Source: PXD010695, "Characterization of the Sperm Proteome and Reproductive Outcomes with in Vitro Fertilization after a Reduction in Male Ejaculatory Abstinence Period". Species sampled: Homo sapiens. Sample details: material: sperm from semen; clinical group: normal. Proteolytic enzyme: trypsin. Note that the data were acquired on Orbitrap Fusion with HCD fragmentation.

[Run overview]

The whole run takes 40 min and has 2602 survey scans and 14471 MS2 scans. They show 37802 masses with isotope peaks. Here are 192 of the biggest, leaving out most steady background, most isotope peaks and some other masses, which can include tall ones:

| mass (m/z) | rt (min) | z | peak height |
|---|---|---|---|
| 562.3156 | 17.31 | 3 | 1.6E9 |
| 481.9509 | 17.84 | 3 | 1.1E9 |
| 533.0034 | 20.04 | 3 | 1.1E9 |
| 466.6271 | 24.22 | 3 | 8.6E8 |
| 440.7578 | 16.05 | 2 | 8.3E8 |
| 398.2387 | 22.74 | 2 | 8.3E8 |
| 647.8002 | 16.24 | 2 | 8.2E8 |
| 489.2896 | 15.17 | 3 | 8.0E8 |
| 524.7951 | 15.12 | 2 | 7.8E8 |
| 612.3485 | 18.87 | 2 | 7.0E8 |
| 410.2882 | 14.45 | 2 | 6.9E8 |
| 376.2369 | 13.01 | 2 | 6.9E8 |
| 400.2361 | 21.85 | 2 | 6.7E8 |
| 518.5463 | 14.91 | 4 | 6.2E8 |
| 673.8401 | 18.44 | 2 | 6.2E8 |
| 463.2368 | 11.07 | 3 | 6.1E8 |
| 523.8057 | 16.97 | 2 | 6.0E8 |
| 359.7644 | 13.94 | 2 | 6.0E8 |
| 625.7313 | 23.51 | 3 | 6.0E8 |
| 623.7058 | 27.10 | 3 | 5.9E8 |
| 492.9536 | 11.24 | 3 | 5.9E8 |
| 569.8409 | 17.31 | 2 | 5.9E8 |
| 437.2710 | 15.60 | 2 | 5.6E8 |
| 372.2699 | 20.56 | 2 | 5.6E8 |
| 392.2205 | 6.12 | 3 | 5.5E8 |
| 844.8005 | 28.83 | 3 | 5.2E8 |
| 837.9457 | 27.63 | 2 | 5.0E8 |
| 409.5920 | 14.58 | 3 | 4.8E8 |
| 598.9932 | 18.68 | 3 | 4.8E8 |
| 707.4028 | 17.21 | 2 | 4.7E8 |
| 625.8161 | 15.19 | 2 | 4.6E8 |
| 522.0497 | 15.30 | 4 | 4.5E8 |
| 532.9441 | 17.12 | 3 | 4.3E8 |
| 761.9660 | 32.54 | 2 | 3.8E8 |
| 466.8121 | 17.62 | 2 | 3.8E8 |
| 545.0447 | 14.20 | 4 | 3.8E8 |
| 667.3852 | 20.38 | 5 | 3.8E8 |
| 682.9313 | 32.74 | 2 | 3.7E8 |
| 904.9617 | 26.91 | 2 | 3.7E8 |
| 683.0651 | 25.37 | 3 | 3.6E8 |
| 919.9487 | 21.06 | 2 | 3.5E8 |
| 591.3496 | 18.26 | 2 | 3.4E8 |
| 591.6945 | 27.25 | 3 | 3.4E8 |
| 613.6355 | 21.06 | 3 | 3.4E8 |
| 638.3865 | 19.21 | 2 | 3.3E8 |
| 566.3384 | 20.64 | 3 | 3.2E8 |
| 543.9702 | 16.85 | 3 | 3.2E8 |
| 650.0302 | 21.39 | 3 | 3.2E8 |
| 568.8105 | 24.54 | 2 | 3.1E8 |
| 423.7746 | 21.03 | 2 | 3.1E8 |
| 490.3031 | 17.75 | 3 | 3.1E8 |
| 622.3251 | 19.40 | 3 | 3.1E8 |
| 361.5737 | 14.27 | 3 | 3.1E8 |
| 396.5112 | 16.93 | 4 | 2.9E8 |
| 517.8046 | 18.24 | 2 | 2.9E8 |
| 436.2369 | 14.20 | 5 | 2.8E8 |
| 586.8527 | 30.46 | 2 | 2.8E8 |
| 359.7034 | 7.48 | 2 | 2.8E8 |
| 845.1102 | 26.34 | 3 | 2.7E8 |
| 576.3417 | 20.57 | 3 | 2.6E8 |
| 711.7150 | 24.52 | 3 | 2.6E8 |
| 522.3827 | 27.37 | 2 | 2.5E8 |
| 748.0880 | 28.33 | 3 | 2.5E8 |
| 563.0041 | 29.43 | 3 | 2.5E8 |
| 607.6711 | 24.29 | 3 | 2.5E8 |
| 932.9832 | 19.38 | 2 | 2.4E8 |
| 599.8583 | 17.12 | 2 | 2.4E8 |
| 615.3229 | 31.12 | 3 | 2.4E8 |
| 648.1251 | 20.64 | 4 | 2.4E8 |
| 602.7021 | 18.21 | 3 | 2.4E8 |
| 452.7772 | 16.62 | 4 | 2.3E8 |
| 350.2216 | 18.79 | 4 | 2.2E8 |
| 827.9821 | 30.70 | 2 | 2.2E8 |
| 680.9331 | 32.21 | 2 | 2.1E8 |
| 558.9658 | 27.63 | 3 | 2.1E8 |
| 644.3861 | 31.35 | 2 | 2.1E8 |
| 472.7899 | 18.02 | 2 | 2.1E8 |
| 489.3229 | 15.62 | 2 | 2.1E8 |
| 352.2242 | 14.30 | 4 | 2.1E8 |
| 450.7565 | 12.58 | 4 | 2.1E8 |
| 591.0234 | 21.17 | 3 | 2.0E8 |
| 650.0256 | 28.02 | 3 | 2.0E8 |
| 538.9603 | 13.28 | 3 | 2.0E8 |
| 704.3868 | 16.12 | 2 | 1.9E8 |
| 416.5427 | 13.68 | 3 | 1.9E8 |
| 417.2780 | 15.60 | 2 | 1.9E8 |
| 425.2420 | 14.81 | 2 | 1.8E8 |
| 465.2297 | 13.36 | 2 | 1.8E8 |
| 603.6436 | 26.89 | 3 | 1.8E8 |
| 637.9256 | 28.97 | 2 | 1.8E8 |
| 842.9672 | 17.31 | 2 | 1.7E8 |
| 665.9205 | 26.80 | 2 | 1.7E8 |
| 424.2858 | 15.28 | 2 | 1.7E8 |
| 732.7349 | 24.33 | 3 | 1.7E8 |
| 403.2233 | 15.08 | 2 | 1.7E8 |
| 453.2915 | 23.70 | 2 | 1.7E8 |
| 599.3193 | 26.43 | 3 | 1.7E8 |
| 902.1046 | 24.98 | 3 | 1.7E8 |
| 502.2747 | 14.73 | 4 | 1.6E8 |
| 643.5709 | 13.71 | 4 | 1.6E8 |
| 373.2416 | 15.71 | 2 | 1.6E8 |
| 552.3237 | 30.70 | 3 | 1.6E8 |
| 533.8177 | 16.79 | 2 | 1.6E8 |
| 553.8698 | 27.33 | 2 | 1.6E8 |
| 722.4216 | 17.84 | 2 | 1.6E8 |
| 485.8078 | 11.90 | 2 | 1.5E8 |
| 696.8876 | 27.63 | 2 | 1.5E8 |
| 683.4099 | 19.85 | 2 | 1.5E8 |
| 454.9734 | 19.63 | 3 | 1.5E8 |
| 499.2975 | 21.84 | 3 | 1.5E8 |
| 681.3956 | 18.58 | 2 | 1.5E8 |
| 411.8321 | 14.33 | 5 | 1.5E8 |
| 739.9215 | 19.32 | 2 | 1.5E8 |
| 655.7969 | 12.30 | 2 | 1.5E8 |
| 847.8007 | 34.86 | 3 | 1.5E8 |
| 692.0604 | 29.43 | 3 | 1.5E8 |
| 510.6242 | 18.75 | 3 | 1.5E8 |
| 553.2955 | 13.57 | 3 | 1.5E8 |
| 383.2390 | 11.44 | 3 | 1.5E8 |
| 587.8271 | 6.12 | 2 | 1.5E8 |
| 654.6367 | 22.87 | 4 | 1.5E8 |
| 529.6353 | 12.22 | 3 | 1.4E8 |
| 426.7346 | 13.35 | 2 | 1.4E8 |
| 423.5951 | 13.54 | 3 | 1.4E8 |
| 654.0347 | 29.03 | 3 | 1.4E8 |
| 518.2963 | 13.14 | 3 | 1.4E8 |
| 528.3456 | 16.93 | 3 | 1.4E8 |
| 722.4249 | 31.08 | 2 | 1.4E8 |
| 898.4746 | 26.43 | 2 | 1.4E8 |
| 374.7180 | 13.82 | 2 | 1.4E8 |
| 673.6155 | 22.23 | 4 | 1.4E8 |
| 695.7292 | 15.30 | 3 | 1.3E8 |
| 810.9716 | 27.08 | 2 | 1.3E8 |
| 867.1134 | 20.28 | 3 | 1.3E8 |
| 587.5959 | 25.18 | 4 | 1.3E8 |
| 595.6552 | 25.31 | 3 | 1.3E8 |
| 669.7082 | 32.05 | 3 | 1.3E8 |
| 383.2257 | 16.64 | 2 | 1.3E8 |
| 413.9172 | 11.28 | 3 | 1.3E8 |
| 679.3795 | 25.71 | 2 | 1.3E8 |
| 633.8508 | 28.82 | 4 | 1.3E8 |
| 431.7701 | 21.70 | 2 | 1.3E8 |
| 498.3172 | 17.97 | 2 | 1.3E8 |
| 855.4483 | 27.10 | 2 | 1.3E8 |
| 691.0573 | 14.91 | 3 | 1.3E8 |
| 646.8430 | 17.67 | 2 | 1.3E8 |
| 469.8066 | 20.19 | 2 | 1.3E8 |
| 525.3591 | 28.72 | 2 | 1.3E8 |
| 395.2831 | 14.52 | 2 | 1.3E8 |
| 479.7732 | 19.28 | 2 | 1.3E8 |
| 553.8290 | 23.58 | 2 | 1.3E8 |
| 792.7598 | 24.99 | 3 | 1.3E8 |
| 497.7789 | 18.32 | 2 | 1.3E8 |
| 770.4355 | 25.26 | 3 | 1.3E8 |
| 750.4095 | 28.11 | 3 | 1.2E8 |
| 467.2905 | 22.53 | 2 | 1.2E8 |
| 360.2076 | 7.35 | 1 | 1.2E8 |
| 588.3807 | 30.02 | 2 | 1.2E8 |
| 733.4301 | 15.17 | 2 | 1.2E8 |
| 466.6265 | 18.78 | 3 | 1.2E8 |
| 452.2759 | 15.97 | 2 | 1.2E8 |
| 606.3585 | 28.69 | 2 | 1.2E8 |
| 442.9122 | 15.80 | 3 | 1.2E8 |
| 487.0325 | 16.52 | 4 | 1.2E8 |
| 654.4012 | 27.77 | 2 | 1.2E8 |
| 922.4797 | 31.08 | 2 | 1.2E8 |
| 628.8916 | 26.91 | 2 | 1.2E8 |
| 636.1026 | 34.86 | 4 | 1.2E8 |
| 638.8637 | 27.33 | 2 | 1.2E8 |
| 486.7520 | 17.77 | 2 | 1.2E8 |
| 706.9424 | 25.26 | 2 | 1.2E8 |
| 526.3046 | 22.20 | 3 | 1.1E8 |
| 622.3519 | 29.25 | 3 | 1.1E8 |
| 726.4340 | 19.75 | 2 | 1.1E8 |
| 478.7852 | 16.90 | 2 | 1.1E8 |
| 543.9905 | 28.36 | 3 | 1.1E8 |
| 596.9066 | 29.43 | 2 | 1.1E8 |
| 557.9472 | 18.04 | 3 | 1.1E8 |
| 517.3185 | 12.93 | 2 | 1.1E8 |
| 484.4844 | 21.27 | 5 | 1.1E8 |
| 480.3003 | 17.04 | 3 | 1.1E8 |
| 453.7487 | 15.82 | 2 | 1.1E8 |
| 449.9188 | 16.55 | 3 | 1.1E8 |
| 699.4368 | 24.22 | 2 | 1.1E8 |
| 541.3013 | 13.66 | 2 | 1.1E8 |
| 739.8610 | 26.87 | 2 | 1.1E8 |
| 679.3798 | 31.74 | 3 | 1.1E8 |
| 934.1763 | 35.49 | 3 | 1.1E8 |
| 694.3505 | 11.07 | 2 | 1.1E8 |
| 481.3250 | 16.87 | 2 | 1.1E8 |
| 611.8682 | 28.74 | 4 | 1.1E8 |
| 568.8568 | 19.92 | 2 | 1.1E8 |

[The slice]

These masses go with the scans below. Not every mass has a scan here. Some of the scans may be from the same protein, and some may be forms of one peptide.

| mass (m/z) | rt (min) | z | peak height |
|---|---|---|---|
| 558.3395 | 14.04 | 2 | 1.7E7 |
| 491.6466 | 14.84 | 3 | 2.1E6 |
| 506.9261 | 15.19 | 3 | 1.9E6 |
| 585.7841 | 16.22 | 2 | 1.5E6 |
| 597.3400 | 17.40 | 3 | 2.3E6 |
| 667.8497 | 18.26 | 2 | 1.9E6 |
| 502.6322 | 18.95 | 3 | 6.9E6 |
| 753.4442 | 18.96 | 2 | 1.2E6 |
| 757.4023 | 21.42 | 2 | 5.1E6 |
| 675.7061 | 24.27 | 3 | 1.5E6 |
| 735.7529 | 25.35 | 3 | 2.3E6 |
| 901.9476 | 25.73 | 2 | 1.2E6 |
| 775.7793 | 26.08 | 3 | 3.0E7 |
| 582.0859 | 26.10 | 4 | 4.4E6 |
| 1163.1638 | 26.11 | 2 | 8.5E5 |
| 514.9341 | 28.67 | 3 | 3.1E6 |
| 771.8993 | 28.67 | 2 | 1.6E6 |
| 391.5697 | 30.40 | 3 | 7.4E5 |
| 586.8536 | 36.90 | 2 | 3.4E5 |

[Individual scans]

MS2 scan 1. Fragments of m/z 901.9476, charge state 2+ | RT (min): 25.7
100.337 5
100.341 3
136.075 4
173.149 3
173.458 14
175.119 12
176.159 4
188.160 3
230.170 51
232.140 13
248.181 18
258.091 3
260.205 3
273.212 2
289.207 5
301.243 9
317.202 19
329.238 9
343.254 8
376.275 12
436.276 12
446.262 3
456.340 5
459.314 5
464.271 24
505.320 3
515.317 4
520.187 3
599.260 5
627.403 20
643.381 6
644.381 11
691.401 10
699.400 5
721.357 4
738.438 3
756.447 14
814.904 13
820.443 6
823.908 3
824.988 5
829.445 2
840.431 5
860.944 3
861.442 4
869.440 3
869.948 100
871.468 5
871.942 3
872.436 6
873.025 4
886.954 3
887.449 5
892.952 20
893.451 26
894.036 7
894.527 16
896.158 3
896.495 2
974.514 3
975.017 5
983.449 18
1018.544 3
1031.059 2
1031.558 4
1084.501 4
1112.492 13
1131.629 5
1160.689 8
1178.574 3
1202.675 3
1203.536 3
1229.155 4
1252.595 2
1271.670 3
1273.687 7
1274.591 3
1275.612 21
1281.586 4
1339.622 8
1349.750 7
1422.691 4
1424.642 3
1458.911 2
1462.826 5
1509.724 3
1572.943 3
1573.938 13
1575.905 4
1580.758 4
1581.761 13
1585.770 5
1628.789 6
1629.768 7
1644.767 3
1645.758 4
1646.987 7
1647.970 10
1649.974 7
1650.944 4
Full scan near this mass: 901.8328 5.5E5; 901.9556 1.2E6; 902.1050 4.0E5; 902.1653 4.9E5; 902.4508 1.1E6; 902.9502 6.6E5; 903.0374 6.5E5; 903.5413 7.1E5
Rank 1: [TMT6plex]-SFPC[Carbamidomethyl]FDEPAM[Oxidation]K[TMT6plex]
Confidence: almost certain
Other candidates: none in contention
Protein: Aminopeptidase N (ANPEP, P15144)
Ion assignments: 869.95 (precursor-CH4SO++) | 230.17 (cleaved tag) | 464.27 (b2) | 627.40 (y4-CH4SO) | 317.20 (b1) | 983.45 (b6) | 756.45 (y5-CH4SO) | 1112.49 (b7) | 376.28 (y1) | 436.28 (a2) | 691.40 (y4) | 1339.62 (y9) | 820.44 (y5) | 871.47 (y6-CH4SO) | 289.21 (a1) | 459.31 (y2-CH4SO) | 1084.50 (a7) | 721.36 (b4) | 1422.69 (y10-CH4SO) | 1018.54 (y7-CH4SO) | 446.26 (b2-H2O) | 1178.57 (y8-CH4SO)

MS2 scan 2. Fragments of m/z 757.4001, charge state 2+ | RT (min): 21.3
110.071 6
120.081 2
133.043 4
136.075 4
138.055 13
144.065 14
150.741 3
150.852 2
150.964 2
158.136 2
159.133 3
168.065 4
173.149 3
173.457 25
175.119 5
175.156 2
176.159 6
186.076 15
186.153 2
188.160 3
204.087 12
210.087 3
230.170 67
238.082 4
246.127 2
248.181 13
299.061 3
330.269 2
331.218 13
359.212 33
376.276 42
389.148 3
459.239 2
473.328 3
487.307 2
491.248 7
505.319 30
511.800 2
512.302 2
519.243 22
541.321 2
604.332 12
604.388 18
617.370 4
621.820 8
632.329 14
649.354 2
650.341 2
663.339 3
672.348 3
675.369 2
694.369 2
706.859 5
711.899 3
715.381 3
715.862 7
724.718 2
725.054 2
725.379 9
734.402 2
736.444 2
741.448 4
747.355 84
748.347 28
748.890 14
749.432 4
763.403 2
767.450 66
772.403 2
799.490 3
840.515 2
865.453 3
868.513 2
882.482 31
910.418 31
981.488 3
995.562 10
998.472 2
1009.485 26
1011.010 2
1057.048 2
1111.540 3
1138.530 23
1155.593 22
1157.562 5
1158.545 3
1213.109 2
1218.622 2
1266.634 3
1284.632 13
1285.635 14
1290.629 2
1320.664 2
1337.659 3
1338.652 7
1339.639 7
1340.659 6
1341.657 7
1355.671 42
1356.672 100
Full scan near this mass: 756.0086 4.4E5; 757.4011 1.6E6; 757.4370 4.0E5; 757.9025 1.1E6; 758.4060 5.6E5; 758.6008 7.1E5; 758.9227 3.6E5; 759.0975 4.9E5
Rank 1: [TMT6plex]-EC[Carbamidomethyl]IDYVEK[TMT6plex]
Confidence: almost certain
Other candidates: none in contention
Protein: RalA-binding protein 1 (RALBP1, Q15311)
Ion assignments: 747.36 (b4) | 230.17 (cleaved tag) | 767.45 (y4) | 376.28 (y1) | 359.21 (b1) | 910.42 (b5) | 882.48 (y5) | 505.32 (y2) | 1009.49 (b6) | 1138.53 (b7) | 519.24 (b2) | 1155.59 (y7) | 604.39 (y3) | 748.89 (precursor-NH3++) | 632.33 (b3) | 331.22 (a1) | 604.33 (a3) | 995.56 (y6) | 491.25 (a2) | 136.08 (imm(Y)) | 133.04 (imm(C(cam))) | 389.15 (C[Carbamidomethyl]ID internal) | 981.49 (a6) | 865.45 (y5-NH3) | 487.31 (y2-H2O)

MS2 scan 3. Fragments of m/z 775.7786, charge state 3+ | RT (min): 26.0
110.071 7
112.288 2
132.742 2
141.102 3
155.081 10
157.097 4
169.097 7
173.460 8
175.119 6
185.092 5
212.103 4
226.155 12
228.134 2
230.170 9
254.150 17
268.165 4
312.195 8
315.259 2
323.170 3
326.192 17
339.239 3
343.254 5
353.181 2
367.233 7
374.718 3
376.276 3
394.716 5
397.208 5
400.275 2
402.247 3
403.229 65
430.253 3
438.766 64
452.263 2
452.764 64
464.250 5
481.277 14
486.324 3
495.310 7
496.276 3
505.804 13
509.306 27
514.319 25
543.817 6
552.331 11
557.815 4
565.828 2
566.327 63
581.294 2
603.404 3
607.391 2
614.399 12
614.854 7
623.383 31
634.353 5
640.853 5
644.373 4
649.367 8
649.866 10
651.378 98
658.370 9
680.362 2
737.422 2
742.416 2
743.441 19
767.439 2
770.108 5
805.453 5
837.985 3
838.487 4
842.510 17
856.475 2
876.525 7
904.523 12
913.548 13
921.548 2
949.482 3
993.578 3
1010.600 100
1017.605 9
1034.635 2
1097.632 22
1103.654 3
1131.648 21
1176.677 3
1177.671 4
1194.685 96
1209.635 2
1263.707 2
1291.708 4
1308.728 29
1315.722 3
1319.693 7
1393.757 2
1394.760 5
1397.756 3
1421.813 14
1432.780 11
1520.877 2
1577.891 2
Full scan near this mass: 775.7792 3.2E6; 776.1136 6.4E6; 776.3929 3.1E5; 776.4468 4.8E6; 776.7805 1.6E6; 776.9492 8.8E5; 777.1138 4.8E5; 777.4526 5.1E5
Rank 1: [TMT6plex]-IGNHPGVLNPSPAVEVLQVR
Confidence: almost certain
Other candidates: none in contention
Protein: Nuclear pore membrane glycoprotein 210-like (NUP210L, Q5VU65)
Ion assignments: 1010.60 (y9) | 651.38 (b4) | 1194.69 (y11) | 403.23 (b6++) | 452.76 (b7++) | 566.33 (b9++) | 623.38 (a4) | 1308.73 (y12) | 509.31 (b8++) | 514.32 (b3) | 1097.63 (y10) | 1131.65 (b9) | 743.44 (y6) | 326.19 (b4++) | 254.15 (PGV internal) | 842.51 (y7) | 481.28 (PGVLN internal) | 1421.81 (y13) | 505.80 (y9++) | 913.55 (y8) | 614.40 (y5) | 904.52 (b7) | 155.08 (PG internal) | 649.87 (b11-H2O++ isotope) | 1017.61 (b8) | 658.37 (b11++) | 230.17 (cleaved tag) | 649.37 (b11-H2O++) | 110.07 (imm(H)) | 614.85 (b10++) | 367.23 (PGVL internal) | 169.10 (PA internal) | 876.53 (a7) | 175.12 (y1) | 805.45 (b6) | 634.35 (b4-NH3) | 343.25 (b1) | 397.21 (PAVE internal) | 770.11 (precursor-NH3+++) | 394.72 (b6-NH3++) | 185.09 (PS internal) | 838.49 (y16++ isotope) | 557.82 (b9-NH3++) | 268.17 (PAV internal) | 1177.67 (y11-H2O isotope) | 212.10 (NP internal) | 157.10 (GV internal) | 1291.71 (y12-NH3) | 1176.68 (y11-H2O) | 837.99 (y16++) | 374.72 (b5++) | 402.25 (y3) | 993.58 (y9-NH3) | 486.32 (a3) | 496.28 (PAVEV internal) | 141.10 (PA-CO internal) | 1315.72 (b11) | 1103.65 (a9) | 315.26 (a1) | 856.48 (b15++) | 1577.89 (y15) | 353.18 (PSPA internal) | 1520.88 (y14) | 228.13 (LN internal) | 581.29 (PSPAVE internal) | 400.28 (b2) | 742.42 (b13++)

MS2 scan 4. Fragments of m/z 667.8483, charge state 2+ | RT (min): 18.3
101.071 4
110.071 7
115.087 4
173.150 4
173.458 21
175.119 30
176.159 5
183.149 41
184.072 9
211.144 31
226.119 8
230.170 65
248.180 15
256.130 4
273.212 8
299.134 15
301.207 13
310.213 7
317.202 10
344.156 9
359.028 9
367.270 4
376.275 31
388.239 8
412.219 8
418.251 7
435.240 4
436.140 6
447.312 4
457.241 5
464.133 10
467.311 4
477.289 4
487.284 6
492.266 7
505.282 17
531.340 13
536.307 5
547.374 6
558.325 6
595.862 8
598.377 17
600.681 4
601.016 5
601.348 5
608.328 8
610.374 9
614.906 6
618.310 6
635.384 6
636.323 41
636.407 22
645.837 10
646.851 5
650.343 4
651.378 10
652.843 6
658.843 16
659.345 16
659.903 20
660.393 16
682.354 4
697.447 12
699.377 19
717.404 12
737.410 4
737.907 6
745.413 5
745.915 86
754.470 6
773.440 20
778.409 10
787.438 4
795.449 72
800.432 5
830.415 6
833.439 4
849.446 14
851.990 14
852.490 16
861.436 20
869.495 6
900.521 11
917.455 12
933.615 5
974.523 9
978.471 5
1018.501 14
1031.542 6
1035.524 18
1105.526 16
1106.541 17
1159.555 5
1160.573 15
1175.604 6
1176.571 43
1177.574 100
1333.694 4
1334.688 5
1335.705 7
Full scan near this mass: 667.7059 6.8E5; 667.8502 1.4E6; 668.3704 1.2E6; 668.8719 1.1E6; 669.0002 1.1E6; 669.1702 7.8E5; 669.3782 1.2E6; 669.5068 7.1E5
Rank 1: [TMT6plex]-STSMPQLGER
Confidence: almost certain
Other candidates: none in contention
Protein: Phosphatidylcholine transfer protein (PCTP, Q9UKL6)
Ion assignments: 230.17 (cleaved tag) | 636.32 (b4) | 175.12 (y1) | 861.44 (b6) | 699.38 (y6) | 505.28 (b3) | 659.35 (precursor-NH3++) | 658.84 (precursor-H2O++) | 1160.57 (b9) | 1018.50 (y9) | 917.46 (y8) | 317.20 (b1) | 974.52 (b7) | 344.16 (y3-NH3) | 608.33 (a4) | 418.25 (b2) | 618.31 (b4-H2O) | 830.42 (y7) | 1031.54 (b8) | 1334.69 (precursor) | 457.24 (y4-NH3) | 833.44 (a6) | 682.35 (y6-NH3) | 477.29 (a3) | 101.07 (imm(Q))
Probably co-isolated: [TMT6plex]-AWANQC[Carbamidomethyl]K[TMT6plex], charge 2, m/z 668.37; its peaks: 376.28 (y1) | 487.28 (b2) | 536.31 (y2) | 558.33 (b3) | 778.41 (y4) | 849.45 (y5) | 1035.52 (y6)

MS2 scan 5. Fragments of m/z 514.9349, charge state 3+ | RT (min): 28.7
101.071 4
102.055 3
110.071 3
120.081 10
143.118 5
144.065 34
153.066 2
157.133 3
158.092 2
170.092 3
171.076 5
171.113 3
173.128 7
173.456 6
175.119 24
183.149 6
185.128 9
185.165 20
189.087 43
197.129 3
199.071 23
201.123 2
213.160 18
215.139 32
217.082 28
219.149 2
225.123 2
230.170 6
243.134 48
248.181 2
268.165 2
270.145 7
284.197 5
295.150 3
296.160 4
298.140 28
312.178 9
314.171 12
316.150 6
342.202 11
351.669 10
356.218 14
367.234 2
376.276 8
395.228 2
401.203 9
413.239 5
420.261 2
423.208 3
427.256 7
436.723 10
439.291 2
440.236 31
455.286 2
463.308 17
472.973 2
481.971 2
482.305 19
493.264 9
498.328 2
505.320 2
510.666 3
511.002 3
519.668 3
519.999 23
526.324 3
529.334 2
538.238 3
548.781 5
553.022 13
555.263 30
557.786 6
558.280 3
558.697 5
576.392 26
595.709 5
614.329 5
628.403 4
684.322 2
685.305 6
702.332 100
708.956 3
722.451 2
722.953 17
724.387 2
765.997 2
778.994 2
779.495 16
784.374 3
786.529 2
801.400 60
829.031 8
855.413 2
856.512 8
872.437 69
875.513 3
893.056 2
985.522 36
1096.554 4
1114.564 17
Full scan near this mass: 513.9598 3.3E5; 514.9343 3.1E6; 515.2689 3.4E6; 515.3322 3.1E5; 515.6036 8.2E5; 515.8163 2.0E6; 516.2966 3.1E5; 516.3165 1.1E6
Rank 1: DTVLELAVFDQHR
Confidence: almost certain
Other candidates: none in contention
Protein: Nuclear pore membrane glycoprotein 210-like (NUP210L, Q5VU65)
Ion assignments: 702.33 (y5) | 872.44 (y7) | 801.40 (y6) | 243.13 (LE internal) | 189.09 (a2) | 985.52 (y8) | 215.14 (LE-CO internal) | 440.24 (y3) | 555.26 (y4) | 217.08 (b2) | 298.14 (b3-H2O) | 175.12 (y1) | 199.07 (b2-H2O) | 185.17 (VL-CO internal) | 213.16 (VL internal) | 1114.56 (y9) | 356.22 (LEL internal) | 314.17 (ELA internal) | 342.20 (VLE internal) | 120.08 (imm(F)) | 351.67 (y5++) | 436.72 (y7++) | 401.20 (y6++) | 185.13 (LA internal) | 312.18 (y2) | 493.26 (y8++) | 173.13 (TV-CO internal) | 427.26 (LELA internal) | 316.15 (b3) | 557.79 (y9++) | 685.31 (y5-NH3) | 548.78 (y9-H2O++) | 413.24 (ELAV internal) | 614.33 (y10++) | 284.20 (LAV internal) | 143.12 (AV-CO internal) | 296.16 (ELA-H2O internal) | 101.07 (imm(Q)) | 1096.55 (y9-H2O) | 110.07 (imm(H)) | 423.21 (y3-NH3) | 157.13 (LA-CO internal) | 295.15 (y2-NH3) | 558.28 (b5) | 784.37 (y6-NH3) | 102.06 (imm(E)) | 171.11 (AV internal) | 538.24 (y4-NH3) | 225.12 (LE-H2O internal) | 201.12 (TV internal) | 158.09 (y1-NH3) | 855.41 (y7-NH3) | 455.29 (VLEL internal) | 724.39 (b7-H2O) | 684.32 (y5-H2O)

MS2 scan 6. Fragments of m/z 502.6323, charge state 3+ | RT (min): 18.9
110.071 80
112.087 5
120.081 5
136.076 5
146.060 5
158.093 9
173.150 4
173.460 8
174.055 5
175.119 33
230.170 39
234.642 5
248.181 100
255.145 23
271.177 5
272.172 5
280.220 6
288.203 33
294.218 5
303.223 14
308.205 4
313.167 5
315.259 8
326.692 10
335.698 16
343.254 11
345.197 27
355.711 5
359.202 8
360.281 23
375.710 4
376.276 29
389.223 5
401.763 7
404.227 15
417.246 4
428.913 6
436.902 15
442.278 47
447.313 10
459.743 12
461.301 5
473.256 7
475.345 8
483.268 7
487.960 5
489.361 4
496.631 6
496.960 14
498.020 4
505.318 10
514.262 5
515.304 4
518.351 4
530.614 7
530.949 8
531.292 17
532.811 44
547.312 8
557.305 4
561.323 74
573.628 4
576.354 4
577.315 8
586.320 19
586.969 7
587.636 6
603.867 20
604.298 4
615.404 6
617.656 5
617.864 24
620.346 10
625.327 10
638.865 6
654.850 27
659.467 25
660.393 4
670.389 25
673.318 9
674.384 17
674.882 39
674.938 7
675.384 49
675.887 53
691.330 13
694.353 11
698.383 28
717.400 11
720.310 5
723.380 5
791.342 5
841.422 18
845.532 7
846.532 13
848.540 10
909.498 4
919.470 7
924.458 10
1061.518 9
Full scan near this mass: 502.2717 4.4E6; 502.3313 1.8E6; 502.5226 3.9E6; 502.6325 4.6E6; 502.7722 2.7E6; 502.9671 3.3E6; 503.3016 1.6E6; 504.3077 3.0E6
Rank 1: [TMT6plex]-K[TMT6plex]TNFDGLPR
Confidence: almost certain
Other candidates: none in contention
Protein: FSD1-like protein (FSD1L, Q9BXM9)
Ion assignments: 561.32 (b6++) | 442.28 (y4) | 532.81 (b5++) | 230.17 (cleaved tag) | 175.12 (y1) | 617.86 (b7++) | 255.15 (y2-NH3) | 496.96 (precursor-NH3+++) | 158.09 (y1-NH3) | 401.76 (b3++) | 919.47 (y8) | 496.63 (precursor-H2O+++) | 112.09 (imm(R-NH3)) | 272.17 (y2) | 120.08 (imm(F)) | 294.22 (b1++) | 557.31 (y5)

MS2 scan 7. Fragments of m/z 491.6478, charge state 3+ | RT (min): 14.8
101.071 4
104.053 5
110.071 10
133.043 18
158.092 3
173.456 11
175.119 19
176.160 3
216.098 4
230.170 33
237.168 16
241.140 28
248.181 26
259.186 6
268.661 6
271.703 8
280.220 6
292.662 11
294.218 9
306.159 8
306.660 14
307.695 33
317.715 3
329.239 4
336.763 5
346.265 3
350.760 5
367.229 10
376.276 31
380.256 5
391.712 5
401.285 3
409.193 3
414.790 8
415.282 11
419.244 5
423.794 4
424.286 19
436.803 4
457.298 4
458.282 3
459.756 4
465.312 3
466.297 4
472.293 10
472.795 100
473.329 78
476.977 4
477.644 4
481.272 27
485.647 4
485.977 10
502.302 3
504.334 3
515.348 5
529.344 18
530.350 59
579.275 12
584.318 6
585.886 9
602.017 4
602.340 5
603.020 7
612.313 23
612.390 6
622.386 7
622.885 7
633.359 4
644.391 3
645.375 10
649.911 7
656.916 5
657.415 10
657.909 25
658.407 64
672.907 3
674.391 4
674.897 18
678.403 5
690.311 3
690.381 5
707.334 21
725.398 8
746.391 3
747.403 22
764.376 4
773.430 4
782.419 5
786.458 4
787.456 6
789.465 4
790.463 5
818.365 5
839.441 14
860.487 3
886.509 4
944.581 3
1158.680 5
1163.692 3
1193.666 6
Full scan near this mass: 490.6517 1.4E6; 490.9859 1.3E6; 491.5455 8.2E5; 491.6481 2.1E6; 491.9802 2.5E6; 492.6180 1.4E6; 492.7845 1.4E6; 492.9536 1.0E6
Rank 1: [TMT6plex]-K[TMT6plex]IQTQLQR
Confidence: highly likely
Other candidates: none in contention
Protein: Aminopeptidase N (ANPEP, P15144)
Ion assignments: 230.17 (cleaved tag) | 175.12 (y1) | 529.34 (b5++) | 645.38 (y5) | 485.98 (precursor-NH3+++) | 585.89 (b6++) | 294.22 (b1++) | 414.79 (b3++) | 649.91 (b7++) | 350.76 (b2++) | 773.43 (y6) | 101.07 (imm(Q)) | 485.65 (precursor-H2O+++) | 886.51 (y7) | 465.31 (b4++) | 158.09 (y1-NH3)

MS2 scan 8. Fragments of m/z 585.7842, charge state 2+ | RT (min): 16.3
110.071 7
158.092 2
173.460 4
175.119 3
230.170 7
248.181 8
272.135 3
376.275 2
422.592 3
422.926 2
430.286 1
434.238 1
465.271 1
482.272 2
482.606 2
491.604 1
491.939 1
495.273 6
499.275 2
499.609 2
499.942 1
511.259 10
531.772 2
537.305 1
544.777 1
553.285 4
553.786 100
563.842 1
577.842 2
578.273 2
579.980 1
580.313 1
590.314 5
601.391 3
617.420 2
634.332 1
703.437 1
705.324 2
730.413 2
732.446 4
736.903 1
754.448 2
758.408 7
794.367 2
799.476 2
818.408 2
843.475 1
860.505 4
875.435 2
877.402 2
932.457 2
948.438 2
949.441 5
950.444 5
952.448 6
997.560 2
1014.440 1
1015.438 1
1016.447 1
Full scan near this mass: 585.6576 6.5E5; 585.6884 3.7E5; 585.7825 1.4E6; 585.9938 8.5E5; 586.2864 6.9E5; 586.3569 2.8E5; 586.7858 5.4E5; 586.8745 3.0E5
Rank 1: [TMT6plex]-M[Oxidation]C[Carbamidomethyl]MTLGGR
Confidence: highly likely
Other candidates: none in contention
Protein: Mitochondrial inner membrane m-AAA protease component AFG3L2 (AFG3L2, Q9Y4W6)
Ion assignments: 553.79 (precursor-CH4SO++) | 230.17 (cleaved tag) | 175.12 (y1) | 272.14 (y3-NH3) | 705.32 (b4-CH4SO) | 794.37 (y7) | 158.09 (y1-NH3) | 875.44 (b6-CH4SO) | 818.41 (b5-CH4SO) | 932.46 (b7-CH4SO) | 634.33 (y6)

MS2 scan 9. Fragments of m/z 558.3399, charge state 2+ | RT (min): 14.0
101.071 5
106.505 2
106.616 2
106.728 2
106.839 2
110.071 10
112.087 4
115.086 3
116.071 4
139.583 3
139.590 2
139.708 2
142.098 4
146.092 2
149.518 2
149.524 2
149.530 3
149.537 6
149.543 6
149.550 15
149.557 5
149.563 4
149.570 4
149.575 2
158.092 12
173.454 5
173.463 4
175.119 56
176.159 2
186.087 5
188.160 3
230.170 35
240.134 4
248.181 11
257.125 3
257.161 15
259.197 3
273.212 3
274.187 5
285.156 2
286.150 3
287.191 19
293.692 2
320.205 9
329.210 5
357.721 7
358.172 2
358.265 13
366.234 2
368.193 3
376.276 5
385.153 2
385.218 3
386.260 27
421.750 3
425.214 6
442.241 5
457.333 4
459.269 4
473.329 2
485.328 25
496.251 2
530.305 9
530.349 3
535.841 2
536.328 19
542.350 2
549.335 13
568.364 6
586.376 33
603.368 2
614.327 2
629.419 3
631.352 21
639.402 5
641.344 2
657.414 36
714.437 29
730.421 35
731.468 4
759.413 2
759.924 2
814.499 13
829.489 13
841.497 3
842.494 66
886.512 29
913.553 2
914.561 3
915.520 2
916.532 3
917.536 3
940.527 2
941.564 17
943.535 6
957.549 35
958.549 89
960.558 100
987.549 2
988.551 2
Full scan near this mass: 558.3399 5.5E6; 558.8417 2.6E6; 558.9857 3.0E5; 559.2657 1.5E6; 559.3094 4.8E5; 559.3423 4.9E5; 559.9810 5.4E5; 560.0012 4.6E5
Rank 1: [TMT6plex]-GVVTAGQVR
Confidence: almost certain
Other candidates: none in contention
Protein: Nuclear pore membrane glycoprotein 210-like (NUP210L, Q5VU65)
Ion assignments: 842.49 (b7) | 175.12 (y1) | 657.41 (b5) | 730.42 (y7) | 230.17 (cleaved tag) | 586.38 (b4) | 714.44 (b6) | 386.26 (b2) | 485.33 (b3) | 631.35 (y6) | 287.19 (b1) | 941.56 (b8) | 257.16 (y2-NH3) | 358.27 (a2) | 814.50 (a7) | 549.34 (precursor-H2O++) | 829.49 (y8) | 158.09 (y1-NH3) | 530.31 (y5) | 568.36 (b4-H2O) | 442.24 (y4-NH3) | 274.19 (y2) | 101.07 (imm(Q)) | 186.09 (GQ internal) | 639.40 (b5-H2O) | 459.27 (y4) | 457.33 (a3) | 112.09 (imm(R-NH3)) | 385.22 (y3-NH3) | 259.20 (a1) | 629.42 (a5) | 257.13 (AGQ internal) | 358.17 (TAGQ internal) | 285.16 (GQV internal) | 614.33 (y6-NH3)

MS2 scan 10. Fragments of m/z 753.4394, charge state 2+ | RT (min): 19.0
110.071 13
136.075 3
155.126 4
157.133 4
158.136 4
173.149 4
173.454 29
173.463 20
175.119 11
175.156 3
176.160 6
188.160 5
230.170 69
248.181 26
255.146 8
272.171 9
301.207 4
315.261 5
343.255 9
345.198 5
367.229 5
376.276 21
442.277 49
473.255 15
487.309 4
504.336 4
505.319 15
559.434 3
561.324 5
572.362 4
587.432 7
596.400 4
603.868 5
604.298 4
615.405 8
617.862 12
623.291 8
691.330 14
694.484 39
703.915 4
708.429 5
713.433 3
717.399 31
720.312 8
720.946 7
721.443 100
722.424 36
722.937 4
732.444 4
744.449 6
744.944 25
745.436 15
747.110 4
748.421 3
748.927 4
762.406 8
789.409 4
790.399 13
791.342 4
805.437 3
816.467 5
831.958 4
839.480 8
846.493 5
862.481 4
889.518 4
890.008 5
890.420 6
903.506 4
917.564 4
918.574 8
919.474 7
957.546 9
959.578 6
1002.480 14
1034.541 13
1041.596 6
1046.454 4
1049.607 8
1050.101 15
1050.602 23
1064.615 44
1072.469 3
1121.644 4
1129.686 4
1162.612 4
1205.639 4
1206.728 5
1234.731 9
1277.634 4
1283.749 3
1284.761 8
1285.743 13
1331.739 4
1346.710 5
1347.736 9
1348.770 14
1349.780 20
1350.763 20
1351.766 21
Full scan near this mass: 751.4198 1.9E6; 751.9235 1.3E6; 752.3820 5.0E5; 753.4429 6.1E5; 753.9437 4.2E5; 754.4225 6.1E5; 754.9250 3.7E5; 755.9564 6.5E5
Same neutral mass as scan 6, in a different charge state and at about the same time. The peaks in common include scan 6's b6++, b7++, y1, y2, y4 and y8.
Rank 1: [TMT6plex]-K[TMT6plex]TNFDGLPR
Confidence: more likely than not
Other candidates: none in contention
Protein: FSD1-like protein (FSD1L, Q9BXM9), if the peptide is right
Ion assignments: 230.17 (cleaved tag) | 442.28 (y4) | 1064.62 (b5) | 744.94 (precursor-NH3++) | 617.86 (b7++) | 175.12 (y1) | 272.17 (y2) | 1234.73 (b7) | 255.15 (y2-NH3) | 587.43 (b1) | 919.47 (y8) | 744.45 (precursor-H2O++) | 1206.73 (a7) | 561.32 (b6++) | 1121.64 (b6) | 559.43 (a1)
Probably co-isolated: [TMT6plex]-GADMSVPDEK[TMT6plex], charge 2, m/z 753.90; its peaks: 376.28 (y1) | 473.26 (b3) | 505.32 (y2) | 604.30 (b4) | 691.33 (b5) | 717.40 (y4) | 790.40 (b6) | 816.47 (y5) | 903.51 (y6) | 1002.48 (b8) | 1034.54 (y7)

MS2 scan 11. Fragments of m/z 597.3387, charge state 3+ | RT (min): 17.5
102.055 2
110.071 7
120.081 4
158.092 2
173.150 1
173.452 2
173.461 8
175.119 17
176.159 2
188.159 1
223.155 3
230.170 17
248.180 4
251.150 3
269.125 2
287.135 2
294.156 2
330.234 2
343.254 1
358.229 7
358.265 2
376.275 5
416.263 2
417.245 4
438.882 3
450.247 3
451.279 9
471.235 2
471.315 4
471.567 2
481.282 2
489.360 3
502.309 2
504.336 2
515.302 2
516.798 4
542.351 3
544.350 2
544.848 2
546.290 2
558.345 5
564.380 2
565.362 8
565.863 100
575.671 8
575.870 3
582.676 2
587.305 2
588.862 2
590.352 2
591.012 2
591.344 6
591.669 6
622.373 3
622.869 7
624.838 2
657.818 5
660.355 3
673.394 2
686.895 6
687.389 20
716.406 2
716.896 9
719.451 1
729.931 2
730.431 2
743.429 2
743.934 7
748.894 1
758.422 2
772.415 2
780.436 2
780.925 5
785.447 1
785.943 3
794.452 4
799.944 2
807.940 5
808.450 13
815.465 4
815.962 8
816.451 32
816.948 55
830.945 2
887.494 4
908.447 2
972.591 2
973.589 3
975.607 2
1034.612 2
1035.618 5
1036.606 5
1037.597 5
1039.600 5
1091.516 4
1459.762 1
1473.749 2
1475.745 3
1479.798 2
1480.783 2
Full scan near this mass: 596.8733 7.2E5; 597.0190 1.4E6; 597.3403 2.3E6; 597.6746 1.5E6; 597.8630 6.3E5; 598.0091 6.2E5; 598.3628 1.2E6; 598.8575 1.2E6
Rank 1: [TMT6plex]-QIASEK[TMT6plex]EEIER
Confidence: almost certain
Other candidates: none in contention
Protein: RalA-binding protein 1 (RALBP1, Q15311)
Ion assignments: 687.39 (b8++) | 175.12 (y1) | 230.17 (cleaved tag) | 808.45 (b10++) | 716.90 (y10++) | 743.93 (b9++) | 358.23 (b1) | 622.87 (b7++) | 591.34 (precursor-H2O+++) | 591.67 (precursor-NH3+++) | 558.35 (b6++) | 471.32 (b2) | 516.80 (y6++) | 417.25 (y3) | 660.36 (y9++) | 542.35 (b3) | 546.29 (y4) | 624.84 (y8++) | 799.94 (b10-NH3++) | 158.09 (y1-NH3) | 758.42 (b5) | 102.06 (imm(E)) | 287.14 (y2-NH3) | 730.43 (a5) | 330.23 (a1)

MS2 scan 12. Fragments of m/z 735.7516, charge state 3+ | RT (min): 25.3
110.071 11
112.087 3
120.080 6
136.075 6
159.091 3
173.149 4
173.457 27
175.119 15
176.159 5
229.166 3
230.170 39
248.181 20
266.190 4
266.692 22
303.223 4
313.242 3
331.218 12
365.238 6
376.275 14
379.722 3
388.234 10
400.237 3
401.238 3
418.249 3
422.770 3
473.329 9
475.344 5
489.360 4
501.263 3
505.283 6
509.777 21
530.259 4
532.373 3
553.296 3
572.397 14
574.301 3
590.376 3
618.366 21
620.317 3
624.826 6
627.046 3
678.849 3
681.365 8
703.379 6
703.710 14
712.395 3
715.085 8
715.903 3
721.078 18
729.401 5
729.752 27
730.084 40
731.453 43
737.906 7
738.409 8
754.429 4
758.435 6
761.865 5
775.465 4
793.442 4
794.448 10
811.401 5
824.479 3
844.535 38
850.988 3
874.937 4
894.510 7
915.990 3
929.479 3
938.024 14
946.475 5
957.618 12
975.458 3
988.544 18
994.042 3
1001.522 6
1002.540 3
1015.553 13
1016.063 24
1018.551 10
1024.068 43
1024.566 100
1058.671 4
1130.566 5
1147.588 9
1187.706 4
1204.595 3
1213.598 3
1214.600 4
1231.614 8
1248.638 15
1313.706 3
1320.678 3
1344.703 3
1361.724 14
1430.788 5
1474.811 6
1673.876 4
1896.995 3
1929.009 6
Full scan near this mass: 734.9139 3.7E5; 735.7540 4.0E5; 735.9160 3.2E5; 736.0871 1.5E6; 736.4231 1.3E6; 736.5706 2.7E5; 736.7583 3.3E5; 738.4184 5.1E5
Rank 1: [TMT6plex]-TSSLLILTENENEK[TMT6plex]R
Confidence: almost certain
Other candidates: none in contention
Protein: Serine/threonine-protein kinase MRCK beta (CDC42BPB, Q9Y5S2)
Ion assignments: 731.45 (b5) | 730.08 (precursor-NH3+++) | 230.17 (cleaved tag) | 844.54 (b6) | 729.75 (precursor-H2O+++) | 1016.06 (b14++) | 266.69 (y2++) | 618.37 (b4) | 509.78 (y6++) | 1248.64 (y8) | 175.12 (y1) | 1361.72 (y9) | 938.02 (y14++) | 957.62 (b7) | 331.22 (b1) | 388.23 (y4++) | 794.45 (y11++) | 1018.55 (y6) | 1147.59 (y7) | 738.41 (y10++ isotope) | 1231.61 (y8-NH3) | 681.37 (y9++) | 894.51 (y13++) | 737.91 (y10++) | 1474.81 (y10) | 1001.52 (y6-NH3) | 758.44 (y4-NH3) | 624.83 (y8++) | 505.28 (b3) | 1430.79 (b11) | 1130.57 (y7-NH3) | 729.40 (y10-NH3++) | 1187.71 (b9) | 303.22 (a1) | 775.47 (y4) | 1058.67 (b8) | 1673.88 (b13) | 574.30 (y7++) | 418.25 (b2) | 501.26 (y6-NH3++) | 1344.70 (y9-NH3) | 112.09 (imm(R-NH3)) | 401.24 (SSLL internal) | 850.99 (y12++) | 379.72 (y4-NH3++) | 532.37 (y2) | 400.24 (b2-H2O)

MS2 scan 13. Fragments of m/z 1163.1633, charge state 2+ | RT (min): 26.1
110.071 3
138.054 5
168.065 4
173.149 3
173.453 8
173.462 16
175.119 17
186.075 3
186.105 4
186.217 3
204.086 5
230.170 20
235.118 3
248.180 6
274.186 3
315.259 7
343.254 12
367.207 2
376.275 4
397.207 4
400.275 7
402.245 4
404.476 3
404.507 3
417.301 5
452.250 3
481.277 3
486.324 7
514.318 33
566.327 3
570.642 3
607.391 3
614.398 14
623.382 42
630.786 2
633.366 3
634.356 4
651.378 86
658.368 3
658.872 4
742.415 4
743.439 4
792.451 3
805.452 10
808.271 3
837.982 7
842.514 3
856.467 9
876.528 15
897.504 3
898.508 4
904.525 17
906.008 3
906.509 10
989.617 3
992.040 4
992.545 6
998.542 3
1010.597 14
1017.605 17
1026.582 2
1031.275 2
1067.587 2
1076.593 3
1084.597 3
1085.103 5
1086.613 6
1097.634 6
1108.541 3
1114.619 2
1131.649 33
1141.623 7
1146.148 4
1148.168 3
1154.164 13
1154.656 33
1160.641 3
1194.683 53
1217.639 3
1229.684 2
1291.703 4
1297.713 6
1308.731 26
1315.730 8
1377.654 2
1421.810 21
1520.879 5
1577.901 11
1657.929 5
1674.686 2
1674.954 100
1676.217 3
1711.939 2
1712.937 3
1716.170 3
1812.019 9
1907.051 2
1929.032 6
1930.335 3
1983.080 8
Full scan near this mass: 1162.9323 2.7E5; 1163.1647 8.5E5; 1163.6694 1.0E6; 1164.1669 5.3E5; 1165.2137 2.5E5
Same neutral mass as scan 3, in a different charge state and at about the same time. Recurring here: that scan's y9, y10, y11, y12, y13, y14, y15 and y16++.
Rank 1: [TMT6plex]-IGNHPGVLNPSPAVEVLQVR
Confidence: almost certain
Other candidates: none in contention
Protein: Nuclear pore membrane glycoprotein 210-like (NUP210L, Q5VU65)
Ion assignments: 1674.95 (y16) | 651.38 (b4) | 1194.68 (y11) | 623.38 (a4) | 514.32 (b3) | 1131.65 (b9) | 1154.66 (precursor-NH3++) | 1308.73 (y12) | 1421.81 (y13) | 230.17 (cleaved tag) | 175.12 (y1) | 904.53 (b7) | 1017.61 (b8) | 876.53 (a7) | 1010.60 (y9) | 614.40 (y5) | 1154.16 (precursor-H2O++) | 343.25 (b1) | 1577.90 (y15) | 805.45 (b6) | 906.51 (y17++) | 856.47 (b15++) | 1812.02 (y17) | 1983.08 (y19) | 1315.73 (b11) | 400.28 (b2) | 315.26 (a1) | 837.98 (y16++) | 486.32 (a3) | 992.55 (y19++ isotope) | 1097.63 (y10) | 1297.71 (b11-H2O) | 1657.93 (y16-NH3) | 1520.88 (y14) | 1291.70 (y12-NH3) | 992.04 (y19++) | 743.44 (y6) | 742.42 (b13++) | 402.25 (y3) | 658.87 (b11++ isotope) | 397.21 (PAVE internal) | 634.36 (b4-NH3) | 633.37 (b4-H2O) | 274.19 (y2) | 842.51 (y7) | 481.28 (PGVLN internal) | 110.07 (imm(H)) | 1712.94 (b15 isotope) | 658.37 (b11++) | 906.01 (b16++) | 452.25 (PSPAV internal) | 235.12 (HP internal) | 1067.59 (b19-NH3++) | 1907.05 (b17-NH3) | 1114.62 (b9-NH3) | 1026.58 (b18++) | 1711.94 (b15)

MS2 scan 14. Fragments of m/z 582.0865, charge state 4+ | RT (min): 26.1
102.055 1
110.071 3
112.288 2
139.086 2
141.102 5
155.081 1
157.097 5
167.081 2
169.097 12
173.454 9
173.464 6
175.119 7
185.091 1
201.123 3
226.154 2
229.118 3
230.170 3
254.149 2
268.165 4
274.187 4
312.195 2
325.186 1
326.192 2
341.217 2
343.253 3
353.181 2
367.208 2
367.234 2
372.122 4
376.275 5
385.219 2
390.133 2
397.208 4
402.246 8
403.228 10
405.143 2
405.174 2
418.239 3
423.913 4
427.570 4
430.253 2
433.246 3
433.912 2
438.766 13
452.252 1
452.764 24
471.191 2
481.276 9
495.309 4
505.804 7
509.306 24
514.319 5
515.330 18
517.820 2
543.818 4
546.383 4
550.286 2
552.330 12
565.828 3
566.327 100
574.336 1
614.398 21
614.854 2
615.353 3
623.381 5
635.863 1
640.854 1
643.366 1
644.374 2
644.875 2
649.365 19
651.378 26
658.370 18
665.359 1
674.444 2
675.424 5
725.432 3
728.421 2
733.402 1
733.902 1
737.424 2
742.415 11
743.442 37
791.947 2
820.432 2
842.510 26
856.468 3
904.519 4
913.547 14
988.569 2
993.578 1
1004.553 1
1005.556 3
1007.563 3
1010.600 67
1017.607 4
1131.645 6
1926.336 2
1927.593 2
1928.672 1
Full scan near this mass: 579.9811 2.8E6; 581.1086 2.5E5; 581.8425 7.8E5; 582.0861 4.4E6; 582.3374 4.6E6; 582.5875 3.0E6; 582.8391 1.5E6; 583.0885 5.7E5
Same neutral mass as scan 3, at another charge and at about the same time. Shared peaks include scan 3's y1, y3, y5, y6, y7, y8, y9 and y9++.
Rank 1: [TMT6plex]-IGNHPGVLNPSPAVEVLQVR
Confidence: almost certain
Other candidates: none in contention
Protein: Nuclear pore membrane glycoprotein 210-like (NUP210L, Q5VU65)
Ion assignments: 566.33 (b9++) | 1010.60 (y9) | 743.44 (y6) | 651.38 (b4) | 842.51 (y7) | 452.76 (b7++) | 509.31 (b8++) | 614.40 (y5) | 649.37 (b11-H2O++) | 658.37 (b11++) | 515.33 (y4) | 913.55 (y8) | 169.10 (PA internal) | 742.42 (b13++) | 403.23 (b6++) | 481.28 (PGVLN internal) | 402.25 (y3) | 175.12 (y1) | 505.80 (y9++) | 1131.65 (b9) | 141.10 (PA-CO internal) | 623.38 (a4) | 514.32 (b3) | 157.10 (GV internal) | 397.21 (PAVE internal) | 904.52 (b7) | 274.19 (y2) | 268.17 (PAV internal) | 1017.61 (b8) | 201.12 (VE-CO internal) | 230.17 (cleaved tag) | 229.12 (VE internal) | 615.35 (b10++ isotope) | 110.07 (imm(H)) | 725.43 (y6-H2O) | 856.47 (b15++) | 343.25 (b1) | 254.15 (PGV internal) | 614.85 (b10++) | 367.23 (PGVL internal) | 167.08 (PS-H2O internal) | 326.19 (b4++) | 791.95 (b14++) | 385.22 (y3-NH3) | 341.22 (VLQ internal) | 353.18 (PSPA internal) | 733.90 (b13-NH3++) | 102.06 (imm(E)) | 325.19 (LNP internal) | 185.09 (PS internal) | 733.40 (b13-H2O++) | 155.08 (PG internal) | 993.58 (y9-NH3) | 452.25 (PSPAV internal)

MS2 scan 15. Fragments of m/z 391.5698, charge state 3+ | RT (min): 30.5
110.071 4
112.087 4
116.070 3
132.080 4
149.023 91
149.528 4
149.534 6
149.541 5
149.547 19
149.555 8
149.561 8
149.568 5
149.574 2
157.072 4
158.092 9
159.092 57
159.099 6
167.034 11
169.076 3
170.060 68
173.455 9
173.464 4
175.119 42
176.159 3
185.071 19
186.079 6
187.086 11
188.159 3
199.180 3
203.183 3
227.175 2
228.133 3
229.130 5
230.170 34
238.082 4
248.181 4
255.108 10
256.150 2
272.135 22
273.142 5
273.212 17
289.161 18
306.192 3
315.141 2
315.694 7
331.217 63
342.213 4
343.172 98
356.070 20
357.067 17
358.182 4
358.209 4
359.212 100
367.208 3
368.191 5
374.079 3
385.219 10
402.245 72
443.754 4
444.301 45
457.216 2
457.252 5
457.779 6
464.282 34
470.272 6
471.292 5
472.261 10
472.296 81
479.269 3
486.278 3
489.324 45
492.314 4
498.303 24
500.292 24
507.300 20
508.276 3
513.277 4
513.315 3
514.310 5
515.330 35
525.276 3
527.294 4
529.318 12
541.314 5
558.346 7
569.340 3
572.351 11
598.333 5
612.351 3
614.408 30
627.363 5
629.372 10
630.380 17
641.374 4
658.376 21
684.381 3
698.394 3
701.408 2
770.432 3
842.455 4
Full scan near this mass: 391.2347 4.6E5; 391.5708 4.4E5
Rank 1: [TMT6plex]-ELWILNR
Confidence: almost certain
Other candidates: none in contention
Protein: Aminopeptidase N (ANPEP, P15144)
Ion assignments: 359.21 (b1) | 472.30 (b2) | 402.25 (y3) | 331.22 (a1) | 159.09 (imm(W)) | 444.30 (a2) | 175.12 (y1) | 515.33 (y4) | 230.17 (cleaved tag) | 498.30 (y4-NH3) | 272.14 (y2-NH3) | 658.38 (b3) | 289.16 (y2) | 630.38 (a3) | 385.22 (y3-NH3) | 158.09 (y1-NH3) | 112.09 (imm(R-NH3)) | 527.29 (WILN internal) | 199.18 (IL-CO internal) | 228.13 (LN internal) | 684.38 (y5-NH3) | 701.41 (y5) | 227.18 (IL internal)

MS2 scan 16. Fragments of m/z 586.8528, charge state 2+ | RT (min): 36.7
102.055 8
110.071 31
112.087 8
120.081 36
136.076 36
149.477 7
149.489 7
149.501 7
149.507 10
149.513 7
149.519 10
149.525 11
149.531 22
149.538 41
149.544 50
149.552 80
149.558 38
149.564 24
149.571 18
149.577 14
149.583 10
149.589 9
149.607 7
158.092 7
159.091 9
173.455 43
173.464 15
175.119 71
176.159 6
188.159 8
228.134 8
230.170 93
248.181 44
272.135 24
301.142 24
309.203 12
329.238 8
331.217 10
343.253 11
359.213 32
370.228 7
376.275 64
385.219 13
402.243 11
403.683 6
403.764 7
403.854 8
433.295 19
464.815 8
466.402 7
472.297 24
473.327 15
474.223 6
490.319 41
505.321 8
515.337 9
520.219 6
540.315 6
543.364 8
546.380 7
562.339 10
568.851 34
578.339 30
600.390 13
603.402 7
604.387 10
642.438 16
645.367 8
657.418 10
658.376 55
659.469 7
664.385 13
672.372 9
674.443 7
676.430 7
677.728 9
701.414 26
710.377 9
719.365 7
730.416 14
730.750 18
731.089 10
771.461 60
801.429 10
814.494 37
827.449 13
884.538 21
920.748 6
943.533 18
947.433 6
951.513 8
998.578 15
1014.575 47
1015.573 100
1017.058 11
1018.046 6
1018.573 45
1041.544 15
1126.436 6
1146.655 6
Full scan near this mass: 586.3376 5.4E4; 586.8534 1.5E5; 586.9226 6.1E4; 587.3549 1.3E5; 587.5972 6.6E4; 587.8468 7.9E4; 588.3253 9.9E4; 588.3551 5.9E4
The same neutral mass as scan 15, in a different charge state, but 6 min later. Recurring here: scan 15's b1, b2, b3, y1, y3 and y5.
Rank 1: [TMT6plex]-ELWILNR
Confidence: almost certain
Other candidates: none in contention
Protein: Aminopeptidase N (ANPEP, P15144)
Ion assignments: 230.17 (cleaved tag) | 175.12 (y1) | 771.46 (b4) | 658.38 (b3) | 814.49 (y6) | 359.21 (b1) | 578.34 (precursor-NH3++) | 701.41 (y5) | 472.30 (b2) | 272.14 (y2-NH3) | 884.54 (b5) | 385.22 (y3-NH3) | 402.24 (y3) | 331.22 (a1) | 159.09 (imm(W)) | 102.06 (imm(E)) | 112.09 (imm(R-NH3)) | 158.09 (y1-NH3)

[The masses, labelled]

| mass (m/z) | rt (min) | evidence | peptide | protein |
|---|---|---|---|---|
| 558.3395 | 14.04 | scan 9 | [TMT6plex]-GVVTAGQVR | NUP210L |
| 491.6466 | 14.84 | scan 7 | [TMT6plex]-K[TMT6plex]IQTQLQR | ANPEP |
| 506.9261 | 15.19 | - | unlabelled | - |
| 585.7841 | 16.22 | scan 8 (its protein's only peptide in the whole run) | [TMT6plex]-M[Oxidation]C[Carbamidomethyl]MTLGGR | AFG3L2 (rests on one peptide) |
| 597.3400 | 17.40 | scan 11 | [TMT6plex]-QIASEK[TMT6plex]EEIER | RALBP1 |
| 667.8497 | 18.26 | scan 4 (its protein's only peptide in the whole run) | [TMT6plex]-STSMPQLGER | PCTP (rests on one peptide) |
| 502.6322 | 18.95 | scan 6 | [TMT6plex]-K[TMT6plex]TNFDGLPR | FSD1L |
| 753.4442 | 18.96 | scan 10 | [TMT6plex]-K[TMT6plex]TNFDGLPR (uncertain) | FSD1L, if the peptide is right |
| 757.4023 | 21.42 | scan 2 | [TMT6plex]-EC[Carbamidomethyl]IDYVEK[TMT6plex] | RALBP1 |
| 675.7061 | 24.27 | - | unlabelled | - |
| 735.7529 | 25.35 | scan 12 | [TMT6plex]-TSSLLILTENENEK[TMT6plex]R | CDC42BPB |
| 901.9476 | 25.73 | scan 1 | [TMT6plex]-SFPC[Carbamidomethyl]FDEPAM[Oxidation]K[TMT6plex] | ANPEP |
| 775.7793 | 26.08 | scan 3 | [TMT6plex]-IGNHPGVLNPSPAVEVLQVR | NUP210L |
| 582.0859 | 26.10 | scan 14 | [TMT6plex]-IGNHPGVLNPSPAVEVLQVR | NUP210L |
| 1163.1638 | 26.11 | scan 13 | [TMT6plex]-IGNHPGVLNPSPAVEVLQVR | NUP210L |
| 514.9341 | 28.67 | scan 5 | DTVLELAVFDQHR | NUP210L |
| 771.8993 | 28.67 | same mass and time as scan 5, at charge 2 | DTVLELAVFDQHR | NUP210L |
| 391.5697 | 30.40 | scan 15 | [TMT6plex]-ELWILNR | ANPEP |
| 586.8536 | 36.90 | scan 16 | [TMT6plex]-ELWILNR | ANPEP |

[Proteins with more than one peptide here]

- Scans 1, 7, 15 and 16: 3 peptides of Aminopeptidase N (ANPEP, P15144). These scans cover residues 220-230, 641-648 and 837-843 of its 967 residues.
- Scans 2 and 11: 2 peptides of RalA-binding protein 1 (RALBP1, Q15311). These scans cover residues 215-222 and 506-516 of its 655 residues.
- Scans 3, 5, 9, 13 and 14: 3 peptides of Nuclear pore membrane glycoprotein 210-like (NUP210L, Q5VU65). These scans cover residues 512-520, 735-754 and 795-807 of its 1888 residues.